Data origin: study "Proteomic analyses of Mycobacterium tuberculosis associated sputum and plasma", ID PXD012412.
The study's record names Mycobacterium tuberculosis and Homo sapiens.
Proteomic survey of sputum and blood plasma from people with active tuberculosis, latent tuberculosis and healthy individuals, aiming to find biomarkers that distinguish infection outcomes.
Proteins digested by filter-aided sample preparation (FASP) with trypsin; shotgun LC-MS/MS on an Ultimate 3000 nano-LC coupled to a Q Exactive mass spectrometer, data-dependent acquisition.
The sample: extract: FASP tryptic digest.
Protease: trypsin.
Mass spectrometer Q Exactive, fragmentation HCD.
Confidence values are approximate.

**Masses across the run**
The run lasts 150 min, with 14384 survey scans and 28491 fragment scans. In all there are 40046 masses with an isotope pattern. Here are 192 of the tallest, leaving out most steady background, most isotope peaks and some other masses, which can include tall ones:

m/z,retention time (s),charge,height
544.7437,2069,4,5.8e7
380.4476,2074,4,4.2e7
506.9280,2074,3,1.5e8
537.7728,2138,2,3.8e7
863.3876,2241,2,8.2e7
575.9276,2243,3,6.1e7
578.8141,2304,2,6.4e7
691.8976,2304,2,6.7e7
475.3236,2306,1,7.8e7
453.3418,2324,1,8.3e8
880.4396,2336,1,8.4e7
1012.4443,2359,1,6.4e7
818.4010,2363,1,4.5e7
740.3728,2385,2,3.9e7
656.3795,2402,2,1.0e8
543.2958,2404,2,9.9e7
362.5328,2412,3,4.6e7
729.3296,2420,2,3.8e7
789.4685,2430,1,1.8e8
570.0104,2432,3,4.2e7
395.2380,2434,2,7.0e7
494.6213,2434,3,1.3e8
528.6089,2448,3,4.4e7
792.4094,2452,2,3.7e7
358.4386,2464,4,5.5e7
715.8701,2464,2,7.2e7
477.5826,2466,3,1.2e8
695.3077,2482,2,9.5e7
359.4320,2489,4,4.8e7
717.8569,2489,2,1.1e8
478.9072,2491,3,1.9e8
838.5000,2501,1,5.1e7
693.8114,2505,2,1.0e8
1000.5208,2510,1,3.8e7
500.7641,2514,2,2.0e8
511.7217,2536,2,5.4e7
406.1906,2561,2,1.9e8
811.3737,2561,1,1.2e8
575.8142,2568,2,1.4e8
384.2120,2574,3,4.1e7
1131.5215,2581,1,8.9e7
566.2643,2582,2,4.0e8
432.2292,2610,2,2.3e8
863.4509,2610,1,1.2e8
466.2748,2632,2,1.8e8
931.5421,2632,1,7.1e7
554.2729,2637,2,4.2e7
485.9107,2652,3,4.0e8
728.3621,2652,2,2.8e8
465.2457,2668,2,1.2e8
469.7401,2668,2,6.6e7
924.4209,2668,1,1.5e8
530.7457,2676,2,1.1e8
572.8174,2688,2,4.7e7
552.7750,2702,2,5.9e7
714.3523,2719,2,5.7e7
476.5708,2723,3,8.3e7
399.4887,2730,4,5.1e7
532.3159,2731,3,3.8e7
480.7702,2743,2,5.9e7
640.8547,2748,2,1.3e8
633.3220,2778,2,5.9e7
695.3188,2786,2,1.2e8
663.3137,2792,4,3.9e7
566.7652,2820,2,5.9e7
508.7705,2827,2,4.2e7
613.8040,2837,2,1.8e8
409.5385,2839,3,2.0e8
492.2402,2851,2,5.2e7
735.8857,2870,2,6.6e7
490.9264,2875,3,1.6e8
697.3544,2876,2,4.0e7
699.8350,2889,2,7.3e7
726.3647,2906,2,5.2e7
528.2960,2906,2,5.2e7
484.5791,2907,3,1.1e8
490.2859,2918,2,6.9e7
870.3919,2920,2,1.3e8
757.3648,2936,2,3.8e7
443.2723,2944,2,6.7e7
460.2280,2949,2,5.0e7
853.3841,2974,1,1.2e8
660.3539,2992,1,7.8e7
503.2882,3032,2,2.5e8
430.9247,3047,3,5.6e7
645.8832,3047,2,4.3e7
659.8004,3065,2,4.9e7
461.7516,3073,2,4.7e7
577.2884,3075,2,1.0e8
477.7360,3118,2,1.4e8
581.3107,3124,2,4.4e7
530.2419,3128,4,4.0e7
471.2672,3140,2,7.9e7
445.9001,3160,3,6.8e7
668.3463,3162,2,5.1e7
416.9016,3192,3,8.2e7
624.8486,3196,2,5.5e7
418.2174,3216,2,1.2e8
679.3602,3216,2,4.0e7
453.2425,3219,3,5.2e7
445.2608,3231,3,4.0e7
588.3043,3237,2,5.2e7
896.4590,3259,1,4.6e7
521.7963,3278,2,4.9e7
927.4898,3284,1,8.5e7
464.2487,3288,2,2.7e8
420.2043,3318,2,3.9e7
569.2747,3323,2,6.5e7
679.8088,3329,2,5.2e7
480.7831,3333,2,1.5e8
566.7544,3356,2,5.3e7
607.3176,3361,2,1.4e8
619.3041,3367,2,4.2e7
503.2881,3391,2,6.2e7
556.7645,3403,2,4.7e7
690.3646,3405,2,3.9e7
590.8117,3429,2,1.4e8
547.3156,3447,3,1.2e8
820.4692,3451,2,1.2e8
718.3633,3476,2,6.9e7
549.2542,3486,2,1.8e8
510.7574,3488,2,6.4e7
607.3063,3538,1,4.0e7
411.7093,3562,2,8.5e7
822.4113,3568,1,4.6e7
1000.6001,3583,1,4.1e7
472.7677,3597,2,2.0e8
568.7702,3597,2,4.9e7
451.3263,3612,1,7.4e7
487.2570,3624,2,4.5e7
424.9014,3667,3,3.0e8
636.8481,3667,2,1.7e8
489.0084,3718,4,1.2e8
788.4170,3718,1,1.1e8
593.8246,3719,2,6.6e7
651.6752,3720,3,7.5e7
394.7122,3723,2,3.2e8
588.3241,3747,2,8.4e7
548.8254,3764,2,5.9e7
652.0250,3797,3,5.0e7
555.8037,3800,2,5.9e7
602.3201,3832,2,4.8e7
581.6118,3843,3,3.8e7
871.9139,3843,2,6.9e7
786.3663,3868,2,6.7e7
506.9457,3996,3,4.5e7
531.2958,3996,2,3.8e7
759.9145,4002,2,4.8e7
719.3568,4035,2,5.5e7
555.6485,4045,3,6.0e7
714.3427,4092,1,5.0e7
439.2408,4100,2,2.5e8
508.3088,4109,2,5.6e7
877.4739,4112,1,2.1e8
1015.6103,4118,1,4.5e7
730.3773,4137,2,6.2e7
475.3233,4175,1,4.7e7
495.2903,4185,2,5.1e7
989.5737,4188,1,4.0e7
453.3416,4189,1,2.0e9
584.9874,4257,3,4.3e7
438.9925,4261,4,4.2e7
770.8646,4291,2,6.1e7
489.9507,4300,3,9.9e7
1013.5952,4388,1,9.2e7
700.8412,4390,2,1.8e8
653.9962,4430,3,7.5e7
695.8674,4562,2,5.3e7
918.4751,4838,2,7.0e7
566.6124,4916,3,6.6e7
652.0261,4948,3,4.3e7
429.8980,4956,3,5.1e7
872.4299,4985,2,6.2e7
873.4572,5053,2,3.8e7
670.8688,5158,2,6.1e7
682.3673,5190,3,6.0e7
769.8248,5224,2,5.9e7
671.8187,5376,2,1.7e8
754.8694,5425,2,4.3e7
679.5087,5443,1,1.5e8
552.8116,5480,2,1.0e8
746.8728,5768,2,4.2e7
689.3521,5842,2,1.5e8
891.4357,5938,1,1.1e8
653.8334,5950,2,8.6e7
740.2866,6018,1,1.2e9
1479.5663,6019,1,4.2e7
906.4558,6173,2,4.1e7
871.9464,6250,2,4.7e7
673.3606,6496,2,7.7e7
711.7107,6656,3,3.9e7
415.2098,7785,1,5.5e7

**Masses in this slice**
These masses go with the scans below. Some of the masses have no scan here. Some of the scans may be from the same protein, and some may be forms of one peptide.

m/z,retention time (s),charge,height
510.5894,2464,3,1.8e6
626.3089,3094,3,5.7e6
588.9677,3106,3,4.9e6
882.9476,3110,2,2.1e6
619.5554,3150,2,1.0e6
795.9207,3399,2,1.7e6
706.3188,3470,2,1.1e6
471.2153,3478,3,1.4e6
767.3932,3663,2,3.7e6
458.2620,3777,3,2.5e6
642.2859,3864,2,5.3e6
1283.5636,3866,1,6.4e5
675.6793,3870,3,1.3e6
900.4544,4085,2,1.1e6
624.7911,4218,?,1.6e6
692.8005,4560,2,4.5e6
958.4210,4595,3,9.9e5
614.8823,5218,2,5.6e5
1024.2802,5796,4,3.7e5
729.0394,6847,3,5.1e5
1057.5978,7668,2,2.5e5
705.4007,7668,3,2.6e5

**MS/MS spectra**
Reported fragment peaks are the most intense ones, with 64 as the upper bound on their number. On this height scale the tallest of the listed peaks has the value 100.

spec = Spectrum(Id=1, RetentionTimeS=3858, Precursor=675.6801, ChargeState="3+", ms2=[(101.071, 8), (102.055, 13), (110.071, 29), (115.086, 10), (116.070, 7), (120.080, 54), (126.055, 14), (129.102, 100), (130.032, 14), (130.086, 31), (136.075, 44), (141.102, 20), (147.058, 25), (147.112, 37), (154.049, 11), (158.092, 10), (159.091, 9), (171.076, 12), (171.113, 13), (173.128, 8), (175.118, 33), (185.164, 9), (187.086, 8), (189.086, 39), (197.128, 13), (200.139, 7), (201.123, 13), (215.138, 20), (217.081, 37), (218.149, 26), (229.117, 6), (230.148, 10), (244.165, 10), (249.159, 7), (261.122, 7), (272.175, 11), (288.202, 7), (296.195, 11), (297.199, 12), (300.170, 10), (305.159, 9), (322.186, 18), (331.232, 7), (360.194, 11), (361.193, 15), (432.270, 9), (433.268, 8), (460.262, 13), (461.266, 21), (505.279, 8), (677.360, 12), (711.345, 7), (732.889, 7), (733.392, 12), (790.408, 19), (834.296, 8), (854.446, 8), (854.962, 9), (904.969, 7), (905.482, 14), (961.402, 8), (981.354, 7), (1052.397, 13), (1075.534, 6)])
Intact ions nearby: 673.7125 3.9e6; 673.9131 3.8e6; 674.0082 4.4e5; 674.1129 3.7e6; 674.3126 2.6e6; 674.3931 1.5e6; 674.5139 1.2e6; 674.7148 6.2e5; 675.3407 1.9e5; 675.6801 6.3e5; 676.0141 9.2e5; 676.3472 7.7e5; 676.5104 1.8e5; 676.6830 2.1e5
Peak assignments:
ion	m/z
y1 +K	147.112
y2 +A	218.149
y3 +L	331.232
y4 +C[+71.0371]	505.279
y12^2	732.889
y13^2 +D	790.408
y14^2 +K	854.446
y15^2 +T	904.969
b2 +SE	217.081
b12^2	711.345
y1-H2O	129.102
y1-NH3	130.086
y2-H2O	200.139
y2-NH3	201.123
a2	189.086
imm E	102.055
imm F	120.080
y12^2+i	733.392
Putative IDs:
  SETKDLLFRDDTVC[+71.0371]LAK: good
From: Serotransferrin (TF, P02787)

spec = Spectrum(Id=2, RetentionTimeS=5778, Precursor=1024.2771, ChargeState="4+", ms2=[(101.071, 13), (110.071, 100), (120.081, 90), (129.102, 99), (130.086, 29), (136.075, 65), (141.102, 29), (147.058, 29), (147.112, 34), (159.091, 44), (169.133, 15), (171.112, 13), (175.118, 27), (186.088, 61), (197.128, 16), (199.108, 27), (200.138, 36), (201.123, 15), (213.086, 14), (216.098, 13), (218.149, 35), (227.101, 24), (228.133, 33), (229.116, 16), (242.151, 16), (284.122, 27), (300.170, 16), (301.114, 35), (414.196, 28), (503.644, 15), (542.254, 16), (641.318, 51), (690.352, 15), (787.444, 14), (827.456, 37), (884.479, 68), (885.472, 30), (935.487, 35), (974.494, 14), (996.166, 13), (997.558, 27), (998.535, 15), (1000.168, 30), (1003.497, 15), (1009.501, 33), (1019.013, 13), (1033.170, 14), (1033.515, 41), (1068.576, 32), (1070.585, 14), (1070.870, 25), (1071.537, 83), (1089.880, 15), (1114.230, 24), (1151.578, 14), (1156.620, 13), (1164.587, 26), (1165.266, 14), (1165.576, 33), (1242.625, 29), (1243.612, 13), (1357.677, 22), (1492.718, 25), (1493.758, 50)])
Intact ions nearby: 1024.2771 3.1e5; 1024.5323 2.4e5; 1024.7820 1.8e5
Peak assignments: none made
Putative IDs: unknown

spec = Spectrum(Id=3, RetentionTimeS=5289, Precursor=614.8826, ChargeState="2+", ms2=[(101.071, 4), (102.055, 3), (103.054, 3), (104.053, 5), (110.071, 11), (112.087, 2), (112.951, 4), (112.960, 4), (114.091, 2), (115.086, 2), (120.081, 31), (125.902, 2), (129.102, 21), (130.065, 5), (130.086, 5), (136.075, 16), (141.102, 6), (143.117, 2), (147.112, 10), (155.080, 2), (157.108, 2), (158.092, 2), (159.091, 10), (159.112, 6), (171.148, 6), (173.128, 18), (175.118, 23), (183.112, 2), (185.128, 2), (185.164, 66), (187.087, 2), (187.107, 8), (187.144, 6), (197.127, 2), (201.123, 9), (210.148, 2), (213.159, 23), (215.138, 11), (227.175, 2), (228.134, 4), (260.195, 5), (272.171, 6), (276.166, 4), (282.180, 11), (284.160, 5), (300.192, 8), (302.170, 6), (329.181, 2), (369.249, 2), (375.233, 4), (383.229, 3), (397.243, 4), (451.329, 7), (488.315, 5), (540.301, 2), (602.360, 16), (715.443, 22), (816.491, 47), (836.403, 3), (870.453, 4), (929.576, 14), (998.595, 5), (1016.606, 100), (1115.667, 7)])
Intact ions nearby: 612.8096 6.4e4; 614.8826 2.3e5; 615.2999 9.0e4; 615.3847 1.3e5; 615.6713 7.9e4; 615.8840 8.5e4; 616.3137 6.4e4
Peak assignments:
ion	m/z
y1 +R	175.118
y2 +T	276.166
y3 +V	375.233
y4 +L	488.315
y5 +N	602.360
y6 +L	715.443
y7 +T	816.491
y8 +L	929.576
y9 +S	1016.606
y10 +V	1115.667
b2 +LV	213.159
b3 +S	300.192
y1-H2O	157.108
y1-NH3	158.092
y9-H2O	998.595
b3-H2O	282.180
a2	185.164
int(VS-CO)	159.112
int(SL-CO)	173.128
int(SL-H2O)	183.112
int(VS)	187.107
int(LT-CO)	187.144
int(LT-H2O)	197.127
int(SL)	201.123
int(LT)	215.138
int(LN)	228.134
int(SLT-H2O)	284.160
int(SLT)	302.170
int(TLN)	329.181
imm R-NH3	112.087
Putative IDs:
  LVSLTLNLVTR: firm
From: Polymeric immunoglobulin receptor (PIGR, P01833)

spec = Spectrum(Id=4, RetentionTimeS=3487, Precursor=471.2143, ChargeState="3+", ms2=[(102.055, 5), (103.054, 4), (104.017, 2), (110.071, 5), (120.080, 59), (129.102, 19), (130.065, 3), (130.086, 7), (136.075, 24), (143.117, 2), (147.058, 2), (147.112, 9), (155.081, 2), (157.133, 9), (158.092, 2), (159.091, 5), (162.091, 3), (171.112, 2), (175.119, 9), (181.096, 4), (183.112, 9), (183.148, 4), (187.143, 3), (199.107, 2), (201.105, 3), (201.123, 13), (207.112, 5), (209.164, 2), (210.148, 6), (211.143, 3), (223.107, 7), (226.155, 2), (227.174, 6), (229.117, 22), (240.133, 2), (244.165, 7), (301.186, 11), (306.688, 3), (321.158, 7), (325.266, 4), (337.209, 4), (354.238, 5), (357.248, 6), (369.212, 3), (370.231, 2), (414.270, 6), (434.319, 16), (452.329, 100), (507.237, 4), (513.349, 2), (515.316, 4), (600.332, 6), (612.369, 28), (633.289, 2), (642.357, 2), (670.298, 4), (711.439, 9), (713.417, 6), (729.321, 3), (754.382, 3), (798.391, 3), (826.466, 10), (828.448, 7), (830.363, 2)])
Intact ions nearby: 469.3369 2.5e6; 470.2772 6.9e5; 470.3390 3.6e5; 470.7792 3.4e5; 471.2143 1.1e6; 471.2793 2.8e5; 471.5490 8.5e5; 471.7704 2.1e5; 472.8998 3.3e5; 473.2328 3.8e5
Peak assignments:
ion	m/z
y1 +K	147.112
y2 +C[+71.0371]	321.158
y3 +W	507.237
y4 +Y	670.298
y5 +K	798.391
y1-H2O	129.102
y1-NH3	130.086
a2	207.112
imm E	102.055
imm F	120.080
imm Y	136.075
imm W	159.091
Putative IDs:
  FSSYEKYWC[+71.0371]K: fair
From: Polymeric immunoglobulin receptor (PIGR, P01833), if the peptide is right

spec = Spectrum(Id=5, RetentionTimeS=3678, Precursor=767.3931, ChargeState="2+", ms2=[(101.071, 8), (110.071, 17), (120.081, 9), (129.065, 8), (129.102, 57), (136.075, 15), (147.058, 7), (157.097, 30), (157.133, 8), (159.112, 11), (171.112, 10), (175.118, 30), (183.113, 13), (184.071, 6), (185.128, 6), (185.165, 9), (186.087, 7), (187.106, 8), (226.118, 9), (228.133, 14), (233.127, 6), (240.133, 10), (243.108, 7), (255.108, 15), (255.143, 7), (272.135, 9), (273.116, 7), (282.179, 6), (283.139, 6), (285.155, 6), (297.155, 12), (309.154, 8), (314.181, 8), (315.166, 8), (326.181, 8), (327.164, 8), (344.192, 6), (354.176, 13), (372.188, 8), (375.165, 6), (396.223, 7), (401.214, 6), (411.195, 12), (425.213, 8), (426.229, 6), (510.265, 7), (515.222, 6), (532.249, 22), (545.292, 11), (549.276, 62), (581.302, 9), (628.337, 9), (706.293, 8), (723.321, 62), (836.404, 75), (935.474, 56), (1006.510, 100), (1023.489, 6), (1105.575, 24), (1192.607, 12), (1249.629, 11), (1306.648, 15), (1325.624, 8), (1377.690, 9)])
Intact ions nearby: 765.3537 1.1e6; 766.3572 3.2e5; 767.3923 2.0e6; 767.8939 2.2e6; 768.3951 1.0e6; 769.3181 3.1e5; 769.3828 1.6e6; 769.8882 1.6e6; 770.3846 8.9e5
Peak assignments:
ion	m/z
y1 +R	175.118
y4 +PYN	549.276
y5 +C[+71.0371]	723.321
y6 +L	836.404
y7 +V	935.474
y8 +A	1006.510
y9 +V	1105.575
y10 +S	1192.607
y11 +G	1249.629
y12 +G	1306.648
y13 +A	1377.690
b2 +GV	157.097
b3 +A	228.133
b4 +G	285.155
y2-NH3	272.135
y4-NH3	532.249
y5-NH3	706.293
b6-H2O	411.195
b7-H2O	510.265
b8-H2O	581.302
a2	129.102
int(AG-CO)	101.071
int(AG)	129.065
int(SV-CO)	159.112
int(VA)	171.112
int(AGG)	186.087
int(SV)	187.106
int(AGGS)	273.116
int(GSVA)	315.166
int(PYN)	375.165
imm Y	136.075
Putative IDs:
  GVAGGSVAVLC[+71.0371]PYNR: good
From: Polymeric immunoglobulin receptor (PIGR, P01833)

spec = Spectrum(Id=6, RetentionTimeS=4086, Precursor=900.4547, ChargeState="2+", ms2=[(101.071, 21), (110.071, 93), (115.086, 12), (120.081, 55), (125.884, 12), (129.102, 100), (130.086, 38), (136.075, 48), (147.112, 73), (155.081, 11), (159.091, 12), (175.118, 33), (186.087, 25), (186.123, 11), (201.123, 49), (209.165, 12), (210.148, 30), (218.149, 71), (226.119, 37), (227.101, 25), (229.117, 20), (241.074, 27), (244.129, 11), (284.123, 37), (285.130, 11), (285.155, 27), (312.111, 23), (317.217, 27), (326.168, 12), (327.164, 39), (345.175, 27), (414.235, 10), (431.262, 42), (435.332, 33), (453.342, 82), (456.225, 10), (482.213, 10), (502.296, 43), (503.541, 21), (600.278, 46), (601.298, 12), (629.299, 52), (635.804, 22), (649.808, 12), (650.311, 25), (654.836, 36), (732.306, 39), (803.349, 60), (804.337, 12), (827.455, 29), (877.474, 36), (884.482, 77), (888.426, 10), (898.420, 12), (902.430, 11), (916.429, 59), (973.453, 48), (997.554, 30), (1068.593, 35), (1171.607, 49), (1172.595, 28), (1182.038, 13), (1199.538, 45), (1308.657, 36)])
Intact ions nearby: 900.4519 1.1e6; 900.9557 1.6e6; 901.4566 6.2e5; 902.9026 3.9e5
Peak assignments:
ion	m/z
y1 +K	147.112
y2 +A	218.149
y3 +V	317.217
y4 +N	431.262
y5 +A	502.296
y8 +PEV	827.455
y9 +G	884.482
y10 +L	997.554
y11 +A	1068.593
y12 +C	1171.607
y13 +H	1308.657
y13^2	654.836
b3 +GSV	244.129
b4 +T	345.175
b6 +FH	629.299
b7 +C	732.306
b8 +A	803.349
b9 +L	916.429
b10 +G	973.453
b12 +PE	1199.538
b12^2	600.278
b13^2 +V	649.808
y1-H2O	129.102
y1-NH3	130.086
y2-NH3	201.123
y4-NH3	414.235
b3-H2O	226.119
b4-H2O	327.164
b9-H2O	898.420
int(GP)	155.081
int(AN)	186.087
int(PE)	227.101
int(EV)	229.117
int(HC)	241.074
int(GPE)	284.123
int(VAN)	285.155
int(HCA)	312.111
int(PEV)	326.168
imm H	110.071
imm F	120.081
Putative IDs:
  GSVTFHCALGPEVANVAK: firm
From: Polymeric immunoglobulin receptor (PIGR, P01833)

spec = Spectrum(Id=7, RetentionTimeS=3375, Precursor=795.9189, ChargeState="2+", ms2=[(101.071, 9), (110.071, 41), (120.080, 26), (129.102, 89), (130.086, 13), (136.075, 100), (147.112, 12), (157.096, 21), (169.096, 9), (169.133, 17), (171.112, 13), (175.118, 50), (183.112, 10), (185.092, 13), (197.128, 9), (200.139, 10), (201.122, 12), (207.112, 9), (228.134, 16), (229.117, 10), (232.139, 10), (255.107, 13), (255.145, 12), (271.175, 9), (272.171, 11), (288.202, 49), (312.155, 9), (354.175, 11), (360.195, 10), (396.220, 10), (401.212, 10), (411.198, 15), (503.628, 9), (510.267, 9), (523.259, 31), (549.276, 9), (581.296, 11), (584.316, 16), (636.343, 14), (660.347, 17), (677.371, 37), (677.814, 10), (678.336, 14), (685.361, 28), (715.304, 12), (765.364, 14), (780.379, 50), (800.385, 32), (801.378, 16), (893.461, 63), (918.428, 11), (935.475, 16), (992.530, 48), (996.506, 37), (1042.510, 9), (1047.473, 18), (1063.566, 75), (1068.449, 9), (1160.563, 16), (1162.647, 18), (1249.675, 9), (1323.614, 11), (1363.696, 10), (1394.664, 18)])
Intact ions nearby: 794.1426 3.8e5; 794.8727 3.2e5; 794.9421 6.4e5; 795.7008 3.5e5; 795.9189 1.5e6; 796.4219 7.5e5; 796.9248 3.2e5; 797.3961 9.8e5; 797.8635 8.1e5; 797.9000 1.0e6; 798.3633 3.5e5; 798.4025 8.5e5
Against scan 5, the neutral mass is about 57.05 Da heavier. Shared peaks include scan 5's b2 and b3. Moved by the same mass: that scan's y5 to 780.379 (y6 here), y6 to 893.461 (y7 here), y7 to 992.530 (y8 here), y8 to 1063.566 (y9 here), y10 to 1249.675 (y11 here).
Peak assignments:
ion	m/z
y1 +K	147.112
y5	677.371
y6 +C	780.379
y7 +L	893.461
y8 +V	992.530
y9 +A	1063.566
y11 +SV	1249.675
b2 +GV	157.096
b3 +A	228.134
y1-NH3	130.086
y5-NH3	660.347
b6-H2O	411.198
b7-H2O	510.267
b8-H2O	581.296
a2	129.102
a3	200.139
int(VA)	171.112
imm Y	136.075
Putative IDs:
  GVAGGSVAVLCPYNRK: firm
From: Polymeric immunoglobulin receptor (PIGR, P01833)

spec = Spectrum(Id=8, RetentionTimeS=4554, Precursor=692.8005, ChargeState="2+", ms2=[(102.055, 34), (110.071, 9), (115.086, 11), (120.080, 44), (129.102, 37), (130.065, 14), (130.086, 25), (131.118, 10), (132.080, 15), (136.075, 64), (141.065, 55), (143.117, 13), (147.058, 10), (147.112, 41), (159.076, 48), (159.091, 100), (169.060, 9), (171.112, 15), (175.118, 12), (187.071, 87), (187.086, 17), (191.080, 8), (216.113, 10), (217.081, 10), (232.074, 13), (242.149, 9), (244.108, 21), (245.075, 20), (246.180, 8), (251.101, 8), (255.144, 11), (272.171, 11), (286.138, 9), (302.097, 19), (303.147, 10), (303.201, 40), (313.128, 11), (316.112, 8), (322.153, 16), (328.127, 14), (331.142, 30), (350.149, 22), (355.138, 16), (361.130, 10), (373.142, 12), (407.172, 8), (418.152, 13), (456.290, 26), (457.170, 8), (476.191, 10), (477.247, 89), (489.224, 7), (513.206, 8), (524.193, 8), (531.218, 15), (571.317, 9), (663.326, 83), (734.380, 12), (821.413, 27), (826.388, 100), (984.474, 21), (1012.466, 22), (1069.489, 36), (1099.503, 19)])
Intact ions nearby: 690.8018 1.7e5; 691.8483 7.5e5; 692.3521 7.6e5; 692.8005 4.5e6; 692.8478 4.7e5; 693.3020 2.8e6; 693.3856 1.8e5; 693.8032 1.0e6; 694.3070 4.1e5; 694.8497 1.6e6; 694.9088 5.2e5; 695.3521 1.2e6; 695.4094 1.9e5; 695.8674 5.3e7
Peak assignments:
ion	m/z
y1 +K	147.112
y2 +V	246.180
y3 +G	303.201
y4 +C[+71.0371]	477.247
y5 +W	663.326
y6 +Y	826.388
y7 +W	1012.466
y8 +G	1069.489
b2 +AD	187.071
b3 +E	316.112
y1-H2O	129.102
y1-NH3	130.086
b2-H2O	169.060
a2	159.076
int(GW-CO)	216.113
int(DE-CO)	217.081
int(C[+71.0371]G)	232.074
int(GW)	244.108
int(DE)	245.075
int(DEG)	302.097
int(WY-CO)	322.153
int(C[+71.0371]GV)	331.142
int(WY)	350.149
int(WC[+71.0371])	361.130
int(GWY)	407.172
int(WC[+71.0371]G)	418.152
int(YWC[+71.0371])	524.193
imm E	102.055
imm Y	136.075
imm W	159.091
Putative IDs:
  ADEGWYWC[+71.0371]GVK: good
From: Polymeric immunoglobulin receptor (PIGR, P01833)

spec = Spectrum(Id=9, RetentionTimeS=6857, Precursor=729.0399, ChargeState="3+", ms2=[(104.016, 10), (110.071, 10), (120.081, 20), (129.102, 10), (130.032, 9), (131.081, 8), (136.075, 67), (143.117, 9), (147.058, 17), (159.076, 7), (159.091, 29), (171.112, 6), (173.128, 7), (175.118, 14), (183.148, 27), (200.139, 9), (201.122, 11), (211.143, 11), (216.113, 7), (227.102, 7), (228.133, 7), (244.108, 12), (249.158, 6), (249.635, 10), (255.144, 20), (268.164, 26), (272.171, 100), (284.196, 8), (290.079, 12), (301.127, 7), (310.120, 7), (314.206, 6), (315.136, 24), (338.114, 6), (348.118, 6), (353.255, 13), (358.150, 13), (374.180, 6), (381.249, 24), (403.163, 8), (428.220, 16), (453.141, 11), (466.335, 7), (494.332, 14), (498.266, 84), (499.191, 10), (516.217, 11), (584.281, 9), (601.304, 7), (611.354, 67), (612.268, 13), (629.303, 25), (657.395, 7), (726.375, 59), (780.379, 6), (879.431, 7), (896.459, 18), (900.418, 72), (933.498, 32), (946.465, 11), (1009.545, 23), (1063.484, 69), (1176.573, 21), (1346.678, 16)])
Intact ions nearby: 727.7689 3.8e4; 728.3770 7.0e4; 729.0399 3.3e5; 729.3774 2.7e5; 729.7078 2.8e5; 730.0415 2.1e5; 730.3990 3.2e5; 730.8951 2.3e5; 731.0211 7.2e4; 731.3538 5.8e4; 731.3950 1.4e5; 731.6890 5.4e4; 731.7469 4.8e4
Peak assignments:
ion	m/z
y1 +R	175.118
y2 +P	272.171
y4 +PE	498.266
y4^2	249.635
y5 +L	611.354
y6 +D	726.375
y7 +C[+71.0371]	900.418
y8 +Y	1063.484
y9 +L	1176.573
y11 +GL	1346.678
b2 +SA	159.076
b5 +GWN	516.217
b6 +I	629.303
b9 +PIG	896.459
b10 +L	1009.545
y2-NH3	255.144
b5-NH3	499.191
b9-NH3	879.431
a2	131.081
a6	601.304
int(IG-CO)	143.117
int(IG)	171.112
int(IP-CO)	183.148
int(NI-CO)	200.139
int(IP)	211.143
int(GW-CO)	216.113
int(PE)	227.102
int(NI)	228.133
int(GW)	244.108
int(PIG)	268.164
int(IGL)	284.196
int(C[+71.0371]D)	290.079
int(WN)	301.127
int(YC[+71.0371]-CO)	310.120
int(YC[+71.0371])	338.114
int(GWN)	358.150
int(IPIG)	381.249
int(C[+71.0371]DL)	403.163
int(YC[+71.0371]D)	453.141
int(PIGLL)	494.332
int(PIGLLY)	657.395
imm Y	136.075
imm W	159.091
Putative IDs:
  SAGWNIPIGLLYC[+71.0371]DLPEPR: good
From: Serotransferrin (TF, P02787)

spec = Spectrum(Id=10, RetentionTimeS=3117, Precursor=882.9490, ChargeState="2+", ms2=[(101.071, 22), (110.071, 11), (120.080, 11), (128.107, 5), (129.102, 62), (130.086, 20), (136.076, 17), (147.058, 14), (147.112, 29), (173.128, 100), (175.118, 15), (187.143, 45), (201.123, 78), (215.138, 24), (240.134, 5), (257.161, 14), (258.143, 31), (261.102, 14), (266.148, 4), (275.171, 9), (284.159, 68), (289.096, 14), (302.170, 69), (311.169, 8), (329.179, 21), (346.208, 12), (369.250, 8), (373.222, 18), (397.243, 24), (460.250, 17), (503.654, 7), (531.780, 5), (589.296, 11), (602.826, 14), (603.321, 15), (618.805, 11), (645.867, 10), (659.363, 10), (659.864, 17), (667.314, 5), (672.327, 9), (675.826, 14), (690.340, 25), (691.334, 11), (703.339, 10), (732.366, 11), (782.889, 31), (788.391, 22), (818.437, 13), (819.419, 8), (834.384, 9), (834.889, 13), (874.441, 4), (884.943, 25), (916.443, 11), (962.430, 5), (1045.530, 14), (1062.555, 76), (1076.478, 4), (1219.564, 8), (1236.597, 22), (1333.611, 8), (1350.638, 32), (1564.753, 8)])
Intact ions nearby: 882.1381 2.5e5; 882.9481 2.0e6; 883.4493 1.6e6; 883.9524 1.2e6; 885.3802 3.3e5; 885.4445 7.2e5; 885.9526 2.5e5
Peak assignments:
ion	m/z
y1 +K	147.112
y2 +Q	275.171
y3 +A	346.208
y4 +N	460.250
y5 +E	589.296
y6 +T	690.340
y7 +K	818.437
y9 +PF	1062.555
y9^2	531.780
y10 +C[+71.0371]	1236.597
y10^2	618.805
y11 +N	1350.638
y11^2	675.826
y12^2 +I	732.366
y13^2 +T	782.889
b2 +TV	201.123
b3 +T	302.170
b6 +INC[+71.0371]	703.339
y1-H2O	129.102
y1-NH3	130.086
y2-H2O	257.161
y2-NH3	258.143
y3-NH3	329.179
y6-H2O	672.327
y9-NH3	1045.530
y10-NH3	1219.564
y11-NH3	1333.611
y11-NH3^2	667.314
b3-H2O	284.159
b4-H2O	397.243
a2	173.128
parent-NH3^2	874.441
int(TI-CO)	187.143
int(TI)	215.138
int(NC[+71.0371]-CO)	261.102
int(NC[+71.0371])	289.096
int(PFK)	373.222
imm Q	101.071
imm F	120.080
Putative IDs:
  TVTINC[+71.0371]PFKTENAQK: good
From: Polymeric immunoglobulin receptor (PIGR, P01833)

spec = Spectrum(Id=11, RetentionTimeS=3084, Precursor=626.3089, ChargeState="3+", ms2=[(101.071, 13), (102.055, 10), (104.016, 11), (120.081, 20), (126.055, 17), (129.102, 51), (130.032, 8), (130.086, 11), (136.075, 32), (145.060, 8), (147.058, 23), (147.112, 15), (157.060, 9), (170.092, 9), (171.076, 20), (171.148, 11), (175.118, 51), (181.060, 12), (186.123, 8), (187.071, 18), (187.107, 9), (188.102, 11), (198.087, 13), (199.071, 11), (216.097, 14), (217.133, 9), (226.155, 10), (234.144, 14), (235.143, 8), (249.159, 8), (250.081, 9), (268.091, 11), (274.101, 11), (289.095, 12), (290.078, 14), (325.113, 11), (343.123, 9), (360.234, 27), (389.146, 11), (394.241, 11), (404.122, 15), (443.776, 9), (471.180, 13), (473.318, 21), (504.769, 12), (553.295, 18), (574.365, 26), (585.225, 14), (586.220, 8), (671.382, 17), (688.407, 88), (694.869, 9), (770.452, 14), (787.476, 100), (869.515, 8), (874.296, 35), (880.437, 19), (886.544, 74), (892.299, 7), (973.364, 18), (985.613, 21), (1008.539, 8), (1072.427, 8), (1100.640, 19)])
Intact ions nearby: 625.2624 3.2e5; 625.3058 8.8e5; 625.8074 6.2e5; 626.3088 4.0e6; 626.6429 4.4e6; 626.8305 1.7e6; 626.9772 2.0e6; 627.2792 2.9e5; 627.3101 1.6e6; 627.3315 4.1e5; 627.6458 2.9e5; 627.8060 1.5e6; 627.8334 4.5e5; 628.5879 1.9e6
Peak assignments:
ion	m/z
y1 +R	175.118
y3 +GK	360.234
y4 +L	473.318
y5 +T	574.365
y6 +N	688.407
y7 +V	787.476
y7^2	394.241
y8 +V	886.544
y8^2	443.776
y9 +V	985.613
y10 +D	1100.640
y12^2 +NC[+71.0371]	694.869
b2 +QS	216.097
b8	892.299
y6-NH3	671.382
y7-NH3	770.452
y8-NH3	869.515
b2-H2O	198.087
b2-NH3	199.071
b4-NH3	343.123
b5-H2O	471.180
b6-H2O	585.225
b8-H2O	874.296
b9-H2O	973.364
b10-H2O	1072.427
a1	101.071
a2	188.102
int(SG)	145.060
int(GK)	186.123
int(GE)	187.071
int(SGE)	274.101
int(NC[+71.0371])	289.095
int(C[+71.0371]D)	290.078
int(C[+71.0371]DV)	389.146
int(NC[+71.0371]D)	404.122
imm E	102.055
Putative IDs:
  QSSGENC[+71.0371]DVVVNTLGKR: fair
From: Polymeric immunoglobulin receptor (PIGR, P01833), if the peptide is right

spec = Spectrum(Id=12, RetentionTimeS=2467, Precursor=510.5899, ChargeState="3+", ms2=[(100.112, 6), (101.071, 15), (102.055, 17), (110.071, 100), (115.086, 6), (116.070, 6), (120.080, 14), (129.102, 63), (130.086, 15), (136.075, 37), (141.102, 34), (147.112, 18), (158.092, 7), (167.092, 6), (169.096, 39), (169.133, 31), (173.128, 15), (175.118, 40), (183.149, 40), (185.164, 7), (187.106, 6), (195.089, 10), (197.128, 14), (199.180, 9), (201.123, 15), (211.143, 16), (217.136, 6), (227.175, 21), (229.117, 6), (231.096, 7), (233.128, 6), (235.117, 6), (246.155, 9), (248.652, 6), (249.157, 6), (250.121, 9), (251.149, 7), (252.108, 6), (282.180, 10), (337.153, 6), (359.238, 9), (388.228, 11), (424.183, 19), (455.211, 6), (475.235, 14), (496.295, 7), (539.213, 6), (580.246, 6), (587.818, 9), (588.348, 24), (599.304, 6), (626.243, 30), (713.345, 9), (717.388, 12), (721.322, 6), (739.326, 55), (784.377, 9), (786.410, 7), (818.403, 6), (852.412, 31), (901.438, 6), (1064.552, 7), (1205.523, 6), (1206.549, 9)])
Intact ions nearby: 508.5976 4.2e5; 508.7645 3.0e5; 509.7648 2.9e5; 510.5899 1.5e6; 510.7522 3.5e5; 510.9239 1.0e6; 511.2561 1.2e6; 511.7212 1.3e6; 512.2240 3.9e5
Peak assignments:
ion	m/z
y1 +R	175.118
y2 +A	246.155
y3 +L	359.238
y4 +H	496.295
y4^2	248.652
y5 +C	599.304
y6 +N	713.345
y7 +A	784.377
y10 +EEY	1205.523
y1-NH3	158.092
int(PVEE)	455.211
imm E	102.055
imm H	110.071
imm Y	136.075
Putative IDs:
  KPVEEYANCHLAR: good
From: Serotransferrin (TF, P02787)

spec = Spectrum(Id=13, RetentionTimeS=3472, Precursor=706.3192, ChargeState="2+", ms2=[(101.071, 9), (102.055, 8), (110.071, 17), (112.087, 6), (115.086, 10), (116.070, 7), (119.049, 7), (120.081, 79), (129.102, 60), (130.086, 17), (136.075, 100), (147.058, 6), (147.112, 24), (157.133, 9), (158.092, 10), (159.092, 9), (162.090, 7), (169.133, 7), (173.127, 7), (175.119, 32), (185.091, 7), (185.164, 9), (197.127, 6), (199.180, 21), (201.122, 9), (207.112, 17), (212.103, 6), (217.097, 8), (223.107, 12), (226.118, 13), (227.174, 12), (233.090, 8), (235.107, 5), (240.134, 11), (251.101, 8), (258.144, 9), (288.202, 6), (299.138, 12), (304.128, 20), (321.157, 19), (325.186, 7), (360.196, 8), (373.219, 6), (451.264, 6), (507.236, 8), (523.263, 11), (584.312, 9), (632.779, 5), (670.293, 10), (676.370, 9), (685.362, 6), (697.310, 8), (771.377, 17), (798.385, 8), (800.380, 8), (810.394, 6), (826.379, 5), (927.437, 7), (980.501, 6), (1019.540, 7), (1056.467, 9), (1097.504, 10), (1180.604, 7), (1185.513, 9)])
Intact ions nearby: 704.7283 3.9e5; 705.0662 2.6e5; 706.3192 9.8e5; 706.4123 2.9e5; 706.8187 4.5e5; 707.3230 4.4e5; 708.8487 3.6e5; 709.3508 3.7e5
Peak assignments:
ion	m/z
y1 +K	147.112
y2 +C[+71.0371]	321.157
y3 +W	507.236
y4 +Y	670.293
y5 +K	798.385
y6 +E	927.437
y9^2 +SSY	632.779
b2 +FS	235.107
y1-H2O	129.102
y1-NH3	130.086
b2-H2O	217.097
b3-H2O	304.128
a2	207.112
parent-H2O^2	697.310
int(SY-CO)	223.107
int(SY-H2O)	233.090
int(EK-H2O)	240.134
int(SY)	251.101
int(EK)	258.144
imm E	102.055
imm F	120.081
imm Y	136.075
imm W	159.092
Putative IDs:
  FSSYEKYWC[+71.0371]K: good
From: Polymeric immunoglobulin receptor (PIGR, P01833)

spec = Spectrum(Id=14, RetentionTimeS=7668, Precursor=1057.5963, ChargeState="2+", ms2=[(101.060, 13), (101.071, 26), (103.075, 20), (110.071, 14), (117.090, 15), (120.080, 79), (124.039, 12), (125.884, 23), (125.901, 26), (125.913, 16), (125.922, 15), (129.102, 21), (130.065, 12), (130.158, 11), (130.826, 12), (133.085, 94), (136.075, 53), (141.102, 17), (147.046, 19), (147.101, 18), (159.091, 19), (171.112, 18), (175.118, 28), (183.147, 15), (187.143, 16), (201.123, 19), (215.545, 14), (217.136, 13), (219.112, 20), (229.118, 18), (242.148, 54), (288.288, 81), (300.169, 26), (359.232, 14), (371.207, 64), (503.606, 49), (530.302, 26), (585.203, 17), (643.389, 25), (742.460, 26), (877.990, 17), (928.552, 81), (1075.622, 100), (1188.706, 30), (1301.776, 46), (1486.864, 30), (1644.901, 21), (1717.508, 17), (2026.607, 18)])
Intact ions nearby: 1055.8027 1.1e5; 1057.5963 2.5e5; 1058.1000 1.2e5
Peak assignments:
ion	m/z
y1 +R	175.118
y4 +NQL	530.302
y5 +I	643.389
y6 +V	742.460
y8 +SV	928.552
y9 +F	1075.622
y10 +L	1188.706
y11 +L	1301.776
y13 +GQ	1486.864
b2 +LD	229.118
y16-H2O^2	877.990
a2	201.123
imm Q	101.071
imm F	120.080
Putative IDs:
  LDIQGTGQLLFSVVINQLR: firm
From: Polymeric immunoglobulin receptor (PIGR, P01833)

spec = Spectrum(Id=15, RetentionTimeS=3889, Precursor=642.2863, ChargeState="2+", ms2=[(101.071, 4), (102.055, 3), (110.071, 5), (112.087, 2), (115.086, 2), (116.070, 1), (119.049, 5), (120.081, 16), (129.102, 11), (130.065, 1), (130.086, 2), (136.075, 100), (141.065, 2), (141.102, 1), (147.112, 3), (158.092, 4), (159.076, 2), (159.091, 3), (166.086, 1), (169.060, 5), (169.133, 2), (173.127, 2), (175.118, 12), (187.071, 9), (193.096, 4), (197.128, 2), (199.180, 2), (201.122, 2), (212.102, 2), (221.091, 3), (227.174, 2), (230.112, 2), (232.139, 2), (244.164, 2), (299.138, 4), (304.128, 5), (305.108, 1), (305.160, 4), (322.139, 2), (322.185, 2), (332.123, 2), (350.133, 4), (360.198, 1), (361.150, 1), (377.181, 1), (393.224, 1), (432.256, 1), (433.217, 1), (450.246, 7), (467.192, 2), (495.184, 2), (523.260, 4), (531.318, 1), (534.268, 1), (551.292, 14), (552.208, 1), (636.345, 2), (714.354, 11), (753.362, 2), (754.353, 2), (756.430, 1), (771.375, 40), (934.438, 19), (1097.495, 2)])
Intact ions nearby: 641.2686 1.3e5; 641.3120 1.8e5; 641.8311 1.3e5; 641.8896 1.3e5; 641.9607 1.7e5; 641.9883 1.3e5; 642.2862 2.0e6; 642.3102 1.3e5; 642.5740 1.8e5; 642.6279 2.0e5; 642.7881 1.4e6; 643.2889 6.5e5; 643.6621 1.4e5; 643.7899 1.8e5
Peak assignments:
ion	m/z
y1 +R	175.118
y2 +F	322.185
y3 +A	393.224
y4 +G	450.246
y5 +T	551.292
y6 +Y	714.354
y7 +G	771.375
y8 +Y	934.438
y9 +Y	1097.495
b2 +EG	187.071
b3 +Y	350.133
y1-NH3	158.092
y2-NH3	305.160
y4-NH3	433.217
y5-NH3	534.268
y7-H2O	753.362
y7-NH3	754.353
b2-H2O	169.060
b3-H2O	332.123
b4-H2O	495.184
b5-H2O	552.208
a1	102.055
a2	159.076
a3	322.139
int(GY-CO)	193.096
int(TGA-H2O)	212.102
int(GY)	221.091
int(TGA)	230.112
int(TGAF)	377.181
imm R-NH3	112.087
imm F	120.081
imm Y	136.075
Putative IDs:
  EGYYGYTGAFR: firm
From: Serotransferrin (TF, P02787)

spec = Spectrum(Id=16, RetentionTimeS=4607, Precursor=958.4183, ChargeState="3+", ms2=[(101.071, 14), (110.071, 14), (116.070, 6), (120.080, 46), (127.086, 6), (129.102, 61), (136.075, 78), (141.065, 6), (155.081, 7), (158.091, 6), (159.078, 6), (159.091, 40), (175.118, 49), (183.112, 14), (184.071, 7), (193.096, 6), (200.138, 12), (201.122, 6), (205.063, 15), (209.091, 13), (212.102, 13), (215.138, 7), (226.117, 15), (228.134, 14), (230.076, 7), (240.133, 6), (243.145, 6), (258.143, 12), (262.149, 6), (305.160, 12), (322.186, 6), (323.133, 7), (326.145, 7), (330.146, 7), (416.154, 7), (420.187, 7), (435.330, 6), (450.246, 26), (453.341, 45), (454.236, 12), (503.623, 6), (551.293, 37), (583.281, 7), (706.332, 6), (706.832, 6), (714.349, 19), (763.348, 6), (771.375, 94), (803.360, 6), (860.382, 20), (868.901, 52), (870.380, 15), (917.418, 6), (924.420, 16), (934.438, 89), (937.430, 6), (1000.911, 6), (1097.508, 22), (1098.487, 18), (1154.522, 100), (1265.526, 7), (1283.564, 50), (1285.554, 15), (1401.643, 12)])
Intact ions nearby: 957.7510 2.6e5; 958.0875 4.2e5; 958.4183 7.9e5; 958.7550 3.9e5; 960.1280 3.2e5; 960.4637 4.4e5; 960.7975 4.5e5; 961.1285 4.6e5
Against scan 15, this peptide measures about 1589.68 Da heavier. Shared peaks include that scan's y1, y2, y4, y5, y6, y7, y8 and y9.
Peak assignments:
ion	m/z
y1 +R	175.118
y2 +F	322.186
y4 +GA	450.246
y5 +T	551.293
y6 +Y	714.349
y7 +G	771.375
y8 +Y	934.438
y9 +Y	1097.508
y10 +G	1154.522
y11 +E	1283.564
y12^2 +K	706.332
y13^2 +N	763.348
y15^2 +PN	868.901
y19^2	1098.487
b16^2	860.382
y1-NH3	158.091
y2-NH3	305.160
y8-NH3	917.418
y16-H2O^2	924.420
int(LN-CO)	200.138
int(M[+15.9949]G)	205.063
int(PN)	212.102
int(LN)	228.134
int(KE-H2O)	240.133
int(NK)	243.145
int(KE)	258.143
int(PNN)	326.145
int(PNNK)	454.236
int(PNNKE)	583.281
imm F	120.080
imm Y	136.075
y12^2+i	706.832
Putative IDs:
  LCM[+15.9949]GSGLNLCEPNNKEGYYGYTGAFR: good
From: Serotransferrin (TF, P02787)

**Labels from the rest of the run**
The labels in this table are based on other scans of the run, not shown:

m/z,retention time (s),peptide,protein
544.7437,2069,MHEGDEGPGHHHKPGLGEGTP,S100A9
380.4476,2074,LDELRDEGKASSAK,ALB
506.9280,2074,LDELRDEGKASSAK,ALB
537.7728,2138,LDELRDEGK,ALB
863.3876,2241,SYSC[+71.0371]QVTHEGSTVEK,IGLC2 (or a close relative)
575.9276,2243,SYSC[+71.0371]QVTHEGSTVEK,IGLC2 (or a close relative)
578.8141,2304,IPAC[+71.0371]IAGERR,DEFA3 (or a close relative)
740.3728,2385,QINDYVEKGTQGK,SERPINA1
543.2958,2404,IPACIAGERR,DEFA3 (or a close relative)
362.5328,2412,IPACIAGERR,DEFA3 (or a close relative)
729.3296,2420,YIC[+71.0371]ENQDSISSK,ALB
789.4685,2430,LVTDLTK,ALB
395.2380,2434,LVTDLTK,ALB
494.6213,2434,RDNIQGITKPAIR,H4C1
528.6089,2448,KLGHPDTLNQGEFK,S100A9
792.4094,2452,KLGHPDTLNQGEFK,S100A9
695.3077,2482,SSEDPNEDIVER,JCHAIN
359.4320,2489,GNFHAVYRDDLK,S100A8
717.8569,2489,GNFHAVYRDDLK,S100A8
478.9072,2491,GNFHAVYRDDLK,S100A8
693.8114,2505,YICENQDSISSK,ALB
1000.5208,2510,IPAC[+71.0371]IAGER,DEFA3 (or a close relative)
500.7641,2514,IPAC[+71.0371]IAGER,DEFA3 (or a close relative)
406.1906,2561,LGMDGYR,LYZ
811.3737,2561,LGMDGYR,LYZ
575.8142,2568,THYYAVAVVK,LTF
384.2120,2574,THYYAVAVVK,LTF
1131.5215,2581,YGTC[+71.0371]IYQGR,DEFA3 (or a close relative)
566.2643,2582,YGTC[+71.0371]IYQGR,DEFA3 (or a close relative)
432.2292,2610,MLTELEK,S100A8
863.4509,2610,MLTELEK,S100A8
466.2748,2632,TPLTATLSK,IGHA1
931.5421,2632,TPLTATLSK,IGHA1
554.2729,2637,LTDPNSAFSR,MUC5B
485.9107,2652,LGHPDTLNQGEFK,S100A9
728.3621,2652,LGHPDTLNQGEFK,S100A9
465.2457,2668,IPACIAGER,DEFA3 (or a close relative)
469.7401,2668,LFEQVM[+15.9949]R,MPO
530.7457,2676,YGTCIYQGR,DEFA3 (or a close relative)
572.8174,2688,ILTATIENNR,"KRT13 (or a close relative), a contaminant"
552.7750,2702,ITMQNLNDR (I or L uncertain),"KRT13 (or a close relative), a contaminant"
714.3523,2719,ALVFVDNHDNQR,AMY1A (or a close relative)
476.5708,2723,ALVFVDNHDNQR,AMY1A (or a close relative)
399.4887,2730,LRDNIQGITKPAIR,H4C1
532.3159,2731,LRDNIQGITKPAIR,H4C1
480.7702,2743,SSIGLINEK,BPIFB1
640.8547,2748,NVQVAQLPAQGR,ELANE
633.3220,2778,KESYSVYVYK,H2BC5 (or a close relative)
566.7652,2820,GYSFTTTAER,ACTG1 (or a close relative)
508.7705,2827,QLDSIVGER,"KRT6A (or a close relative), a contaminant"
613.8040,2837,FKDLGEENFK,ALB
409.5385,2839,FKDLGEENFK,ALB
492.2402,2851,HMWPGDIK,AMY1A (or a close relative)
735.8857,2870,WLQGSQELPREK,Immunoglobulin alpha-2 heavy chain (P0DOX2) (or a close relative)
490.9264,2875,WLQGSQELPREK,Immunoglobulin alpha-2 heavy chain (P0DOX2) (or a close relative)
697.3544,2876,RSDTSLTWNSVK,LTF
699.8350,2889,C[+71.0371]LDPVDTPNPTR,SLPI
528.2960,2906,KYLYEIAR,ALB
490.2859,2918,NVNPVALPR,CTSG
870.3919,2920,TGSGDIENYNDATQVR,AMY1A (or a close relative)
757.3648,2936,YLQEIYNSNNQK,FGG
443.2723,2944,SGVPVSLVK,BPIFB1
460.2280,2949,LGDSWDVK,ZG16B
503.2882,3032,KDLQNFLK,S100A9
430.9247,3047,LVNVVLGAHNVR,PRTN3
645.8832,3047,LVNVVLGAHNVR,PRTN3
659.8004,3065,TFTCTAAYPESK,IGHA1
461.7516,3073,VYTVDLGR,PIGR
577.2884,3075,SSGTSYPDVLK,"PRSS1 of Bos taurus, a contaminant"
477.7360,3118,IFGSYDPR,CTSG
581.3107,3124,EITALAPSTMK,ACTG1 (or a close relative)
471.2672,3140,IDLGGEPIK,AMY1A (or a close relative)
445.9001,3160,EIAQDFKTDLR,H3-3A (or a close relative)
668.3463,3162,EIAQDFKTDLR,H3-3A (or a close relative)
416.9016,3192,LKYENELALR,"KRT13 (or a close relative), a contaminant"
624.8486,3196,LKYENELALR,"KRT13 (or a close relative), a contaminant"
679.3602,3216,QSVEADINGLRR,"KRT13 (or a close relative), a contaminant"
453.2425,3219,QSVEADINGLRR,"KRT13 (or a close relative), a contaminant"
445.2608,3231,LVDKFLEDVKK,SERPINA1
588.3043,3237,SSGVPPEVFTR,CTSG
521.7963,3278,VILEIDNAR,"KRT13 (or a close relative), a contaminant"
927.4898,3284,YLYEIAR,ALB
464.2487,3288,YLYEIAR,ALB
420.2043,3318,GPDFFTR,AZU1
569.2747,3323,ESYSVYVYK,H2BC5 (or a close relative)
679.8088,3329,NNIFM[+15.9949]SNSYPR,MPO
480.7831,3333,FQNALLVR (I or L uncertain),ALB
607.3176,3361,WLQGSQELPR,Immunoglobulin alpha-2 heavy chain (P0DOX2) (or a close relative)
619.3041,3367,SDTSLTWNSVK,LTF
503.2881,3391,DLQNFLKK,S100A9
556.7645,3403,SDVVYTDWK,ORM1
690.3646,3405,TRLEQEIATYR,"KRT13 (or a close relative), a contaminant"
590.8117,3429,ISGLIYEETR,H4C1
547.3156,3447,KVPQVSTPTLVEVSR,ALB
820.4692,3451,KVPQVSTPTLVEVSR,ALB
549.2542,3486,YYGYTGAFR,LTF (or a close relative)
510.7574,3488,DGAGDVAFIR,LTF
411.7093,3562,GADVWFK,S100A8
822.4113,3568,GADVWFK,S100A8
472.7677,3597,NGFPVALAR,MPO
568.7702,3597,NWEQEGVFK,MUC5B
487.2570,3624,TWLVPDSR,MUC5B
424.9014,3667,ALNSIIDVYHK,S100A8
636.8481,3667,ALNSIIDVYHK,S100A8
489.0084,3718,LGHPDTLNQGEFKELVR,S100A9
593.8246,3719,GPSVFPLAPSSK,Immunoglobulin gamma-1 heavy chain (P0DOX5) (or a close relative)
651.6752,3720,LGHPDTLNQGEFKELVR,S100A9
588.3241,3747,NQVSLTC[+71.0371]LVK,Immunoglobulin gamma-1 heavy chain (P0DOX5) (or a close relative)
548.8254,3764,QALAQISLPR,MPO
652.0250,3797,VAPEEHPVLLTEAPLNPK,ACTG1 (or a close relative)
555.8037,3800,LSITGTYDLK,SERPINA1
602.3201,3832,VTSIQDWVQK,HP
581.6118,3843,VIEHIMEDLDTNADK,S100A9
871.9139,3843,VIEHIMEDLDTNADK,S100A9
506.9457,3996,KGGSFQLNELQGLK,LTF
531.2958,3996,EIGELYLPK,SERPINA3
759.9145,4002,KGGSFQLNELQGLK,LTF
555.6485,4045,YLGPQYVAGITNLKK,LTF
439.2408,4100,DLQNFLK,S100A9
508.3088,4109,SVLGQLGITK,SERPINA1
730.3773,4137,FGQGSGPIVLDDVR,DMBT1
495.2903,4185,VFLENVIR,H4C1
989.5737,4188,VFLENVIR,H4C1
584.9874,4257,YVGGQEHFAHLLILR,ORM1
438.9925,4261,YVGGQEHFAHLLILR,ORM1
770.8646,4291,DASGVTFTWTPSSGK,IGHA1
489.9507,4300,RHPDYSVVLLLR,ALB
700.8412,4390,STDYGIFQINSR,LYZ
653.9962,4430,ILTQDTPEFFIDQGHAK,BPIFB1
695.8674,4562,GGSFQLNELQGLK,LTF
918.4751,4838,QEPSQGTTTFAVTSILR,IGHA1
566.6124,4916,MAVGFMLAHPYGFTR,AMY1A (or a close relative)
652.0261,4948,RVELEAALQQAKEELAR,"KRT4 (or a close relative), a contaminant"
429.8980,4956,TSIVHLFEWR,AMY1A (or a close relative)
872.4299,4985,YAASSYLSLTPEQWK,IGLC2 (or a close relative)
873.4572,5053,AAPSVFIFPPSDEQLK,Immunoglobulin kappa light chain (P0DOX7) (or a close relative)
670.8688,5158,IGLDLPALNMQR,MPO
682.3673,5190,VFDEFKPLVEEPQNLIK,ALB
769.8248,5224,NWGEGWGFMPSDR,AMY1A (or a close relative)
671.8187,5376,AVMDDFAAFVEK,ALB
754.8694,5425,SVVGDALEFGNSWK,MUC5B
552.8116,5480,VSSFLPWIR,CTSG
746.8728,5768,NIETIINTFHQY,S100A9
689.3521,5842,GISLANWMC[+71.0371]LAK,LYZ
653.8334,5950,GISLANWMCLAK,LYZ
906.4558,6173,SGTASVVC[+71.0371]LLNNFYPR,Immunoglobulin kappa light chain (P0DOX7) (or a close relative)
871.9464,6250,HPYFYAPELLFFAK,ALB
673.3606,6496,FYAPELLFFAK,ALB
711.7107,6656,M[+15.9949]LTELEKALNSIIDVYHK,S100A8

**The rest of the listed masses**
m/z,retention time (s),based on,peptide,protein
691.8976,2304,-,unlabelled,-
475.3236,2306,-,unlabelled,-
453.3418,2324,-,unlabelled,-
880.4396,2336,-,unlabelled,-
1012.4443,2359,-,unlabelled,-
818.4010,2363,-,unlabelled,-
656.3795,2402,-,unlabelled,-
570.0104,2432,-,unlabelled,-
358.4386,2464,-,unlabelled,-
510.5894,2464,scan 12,KPVEEYANCHLAR,TF
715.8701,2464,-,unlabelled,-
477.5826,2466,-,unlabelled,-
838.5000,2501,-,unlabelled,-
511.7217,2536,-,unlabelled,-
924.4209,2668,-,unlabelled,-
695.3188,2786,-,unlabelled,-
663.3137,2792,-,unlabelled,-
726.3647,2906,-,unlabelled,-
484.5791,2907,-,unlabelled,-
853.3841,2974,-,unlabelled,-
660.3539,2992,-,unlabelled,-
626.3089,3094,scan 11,QSSGENC[+71.0371]DVVVNTLGKR (uncertain),"PIGR, if the peptide is right"
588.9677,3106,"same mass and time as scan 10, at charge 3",TVTINC[+71.0371]PFKTENAQK,PIGR
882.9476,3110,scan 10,TVTINC[+71.0371]PFKTENAQK,PIGR
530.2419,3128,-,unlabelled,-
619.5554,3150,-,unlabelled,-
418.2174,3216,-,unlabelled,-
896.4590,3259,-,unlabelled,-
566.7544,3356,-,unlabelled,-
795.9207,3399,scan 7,GVAGGSVAVLCPYNRK,PIGR
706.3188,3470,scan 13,FSSYEKYWC[+71.0371]K,PIGR
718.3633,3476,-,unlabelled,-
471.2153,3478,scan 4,FSSYEKYWC[+71.0371]K (uncertain),"PIGR, if the peptide is right"
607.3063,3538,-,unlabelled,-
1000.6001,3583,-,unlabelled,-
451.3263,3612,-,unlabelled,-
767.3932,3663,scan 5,GVAGGSVAVLC[+71.0371]PYNR,PIGR
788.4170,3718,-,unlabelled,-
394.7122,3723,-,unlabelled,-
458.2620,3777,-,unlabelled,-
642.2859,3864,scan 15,EGYYGYTGAFR,TF
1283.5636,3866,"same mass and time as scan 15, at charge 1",EGYYGYTGAFR,TF
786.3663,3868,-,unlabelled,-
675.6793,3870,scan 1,SETKDLLFRDDTVC[+71.0371]LAK,TF
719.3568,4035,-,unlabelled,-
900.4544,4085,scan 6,GSVTFHCALGPEVANVAK,PIGR
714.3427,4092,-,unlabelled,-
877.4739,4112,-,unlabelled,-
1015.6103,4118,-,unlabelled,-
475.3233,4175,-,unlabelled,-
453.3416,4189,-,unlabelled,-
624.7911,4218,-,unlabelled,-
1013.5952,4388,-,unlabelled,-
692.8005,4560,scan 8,ADEGWYWC[+71.0371]GVK,PIGR
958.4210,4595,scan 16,LCM[+15.9949]GSGLNLCEPNNKEGYYGYTGAFR,TF
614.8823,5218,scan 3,LVSLTLNLVTR,PIGR
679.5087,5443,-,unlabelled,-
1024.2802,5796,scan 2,unlabelled,-
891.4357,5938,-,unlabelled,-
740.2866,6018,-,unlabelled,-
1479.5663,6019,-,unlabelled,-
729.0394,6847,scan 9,SAGWNIPIGLLYC[+71.0371]DLPEPR,TF
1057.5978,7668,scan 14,LDIQGTGQLLFSVVINQLR,PIGR
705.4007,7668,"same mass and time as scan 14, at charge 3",LDIQGTGQLLFSVVINQLR,PIGR
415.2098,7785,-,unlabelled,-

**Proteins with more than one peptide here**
- Scans 1, 9, 12, 15 and 16: 5 peptides of Serotransferrin (TF, P02787). These scans cover residues 144-162, 516-541, 588-600 and 643-659 of its 698 residues.
- Scans 3, 5, 6, 7, 8, 10, 13 and 14: 8 peptides of Polymeric immunoglobulin receptor (PIGR, P01833). These scans cover residues 147-161, 193-211, 251-268, 361-376, 488-497 and 526-547 of its 764 residues. Scans 4 and 11 may belong here too.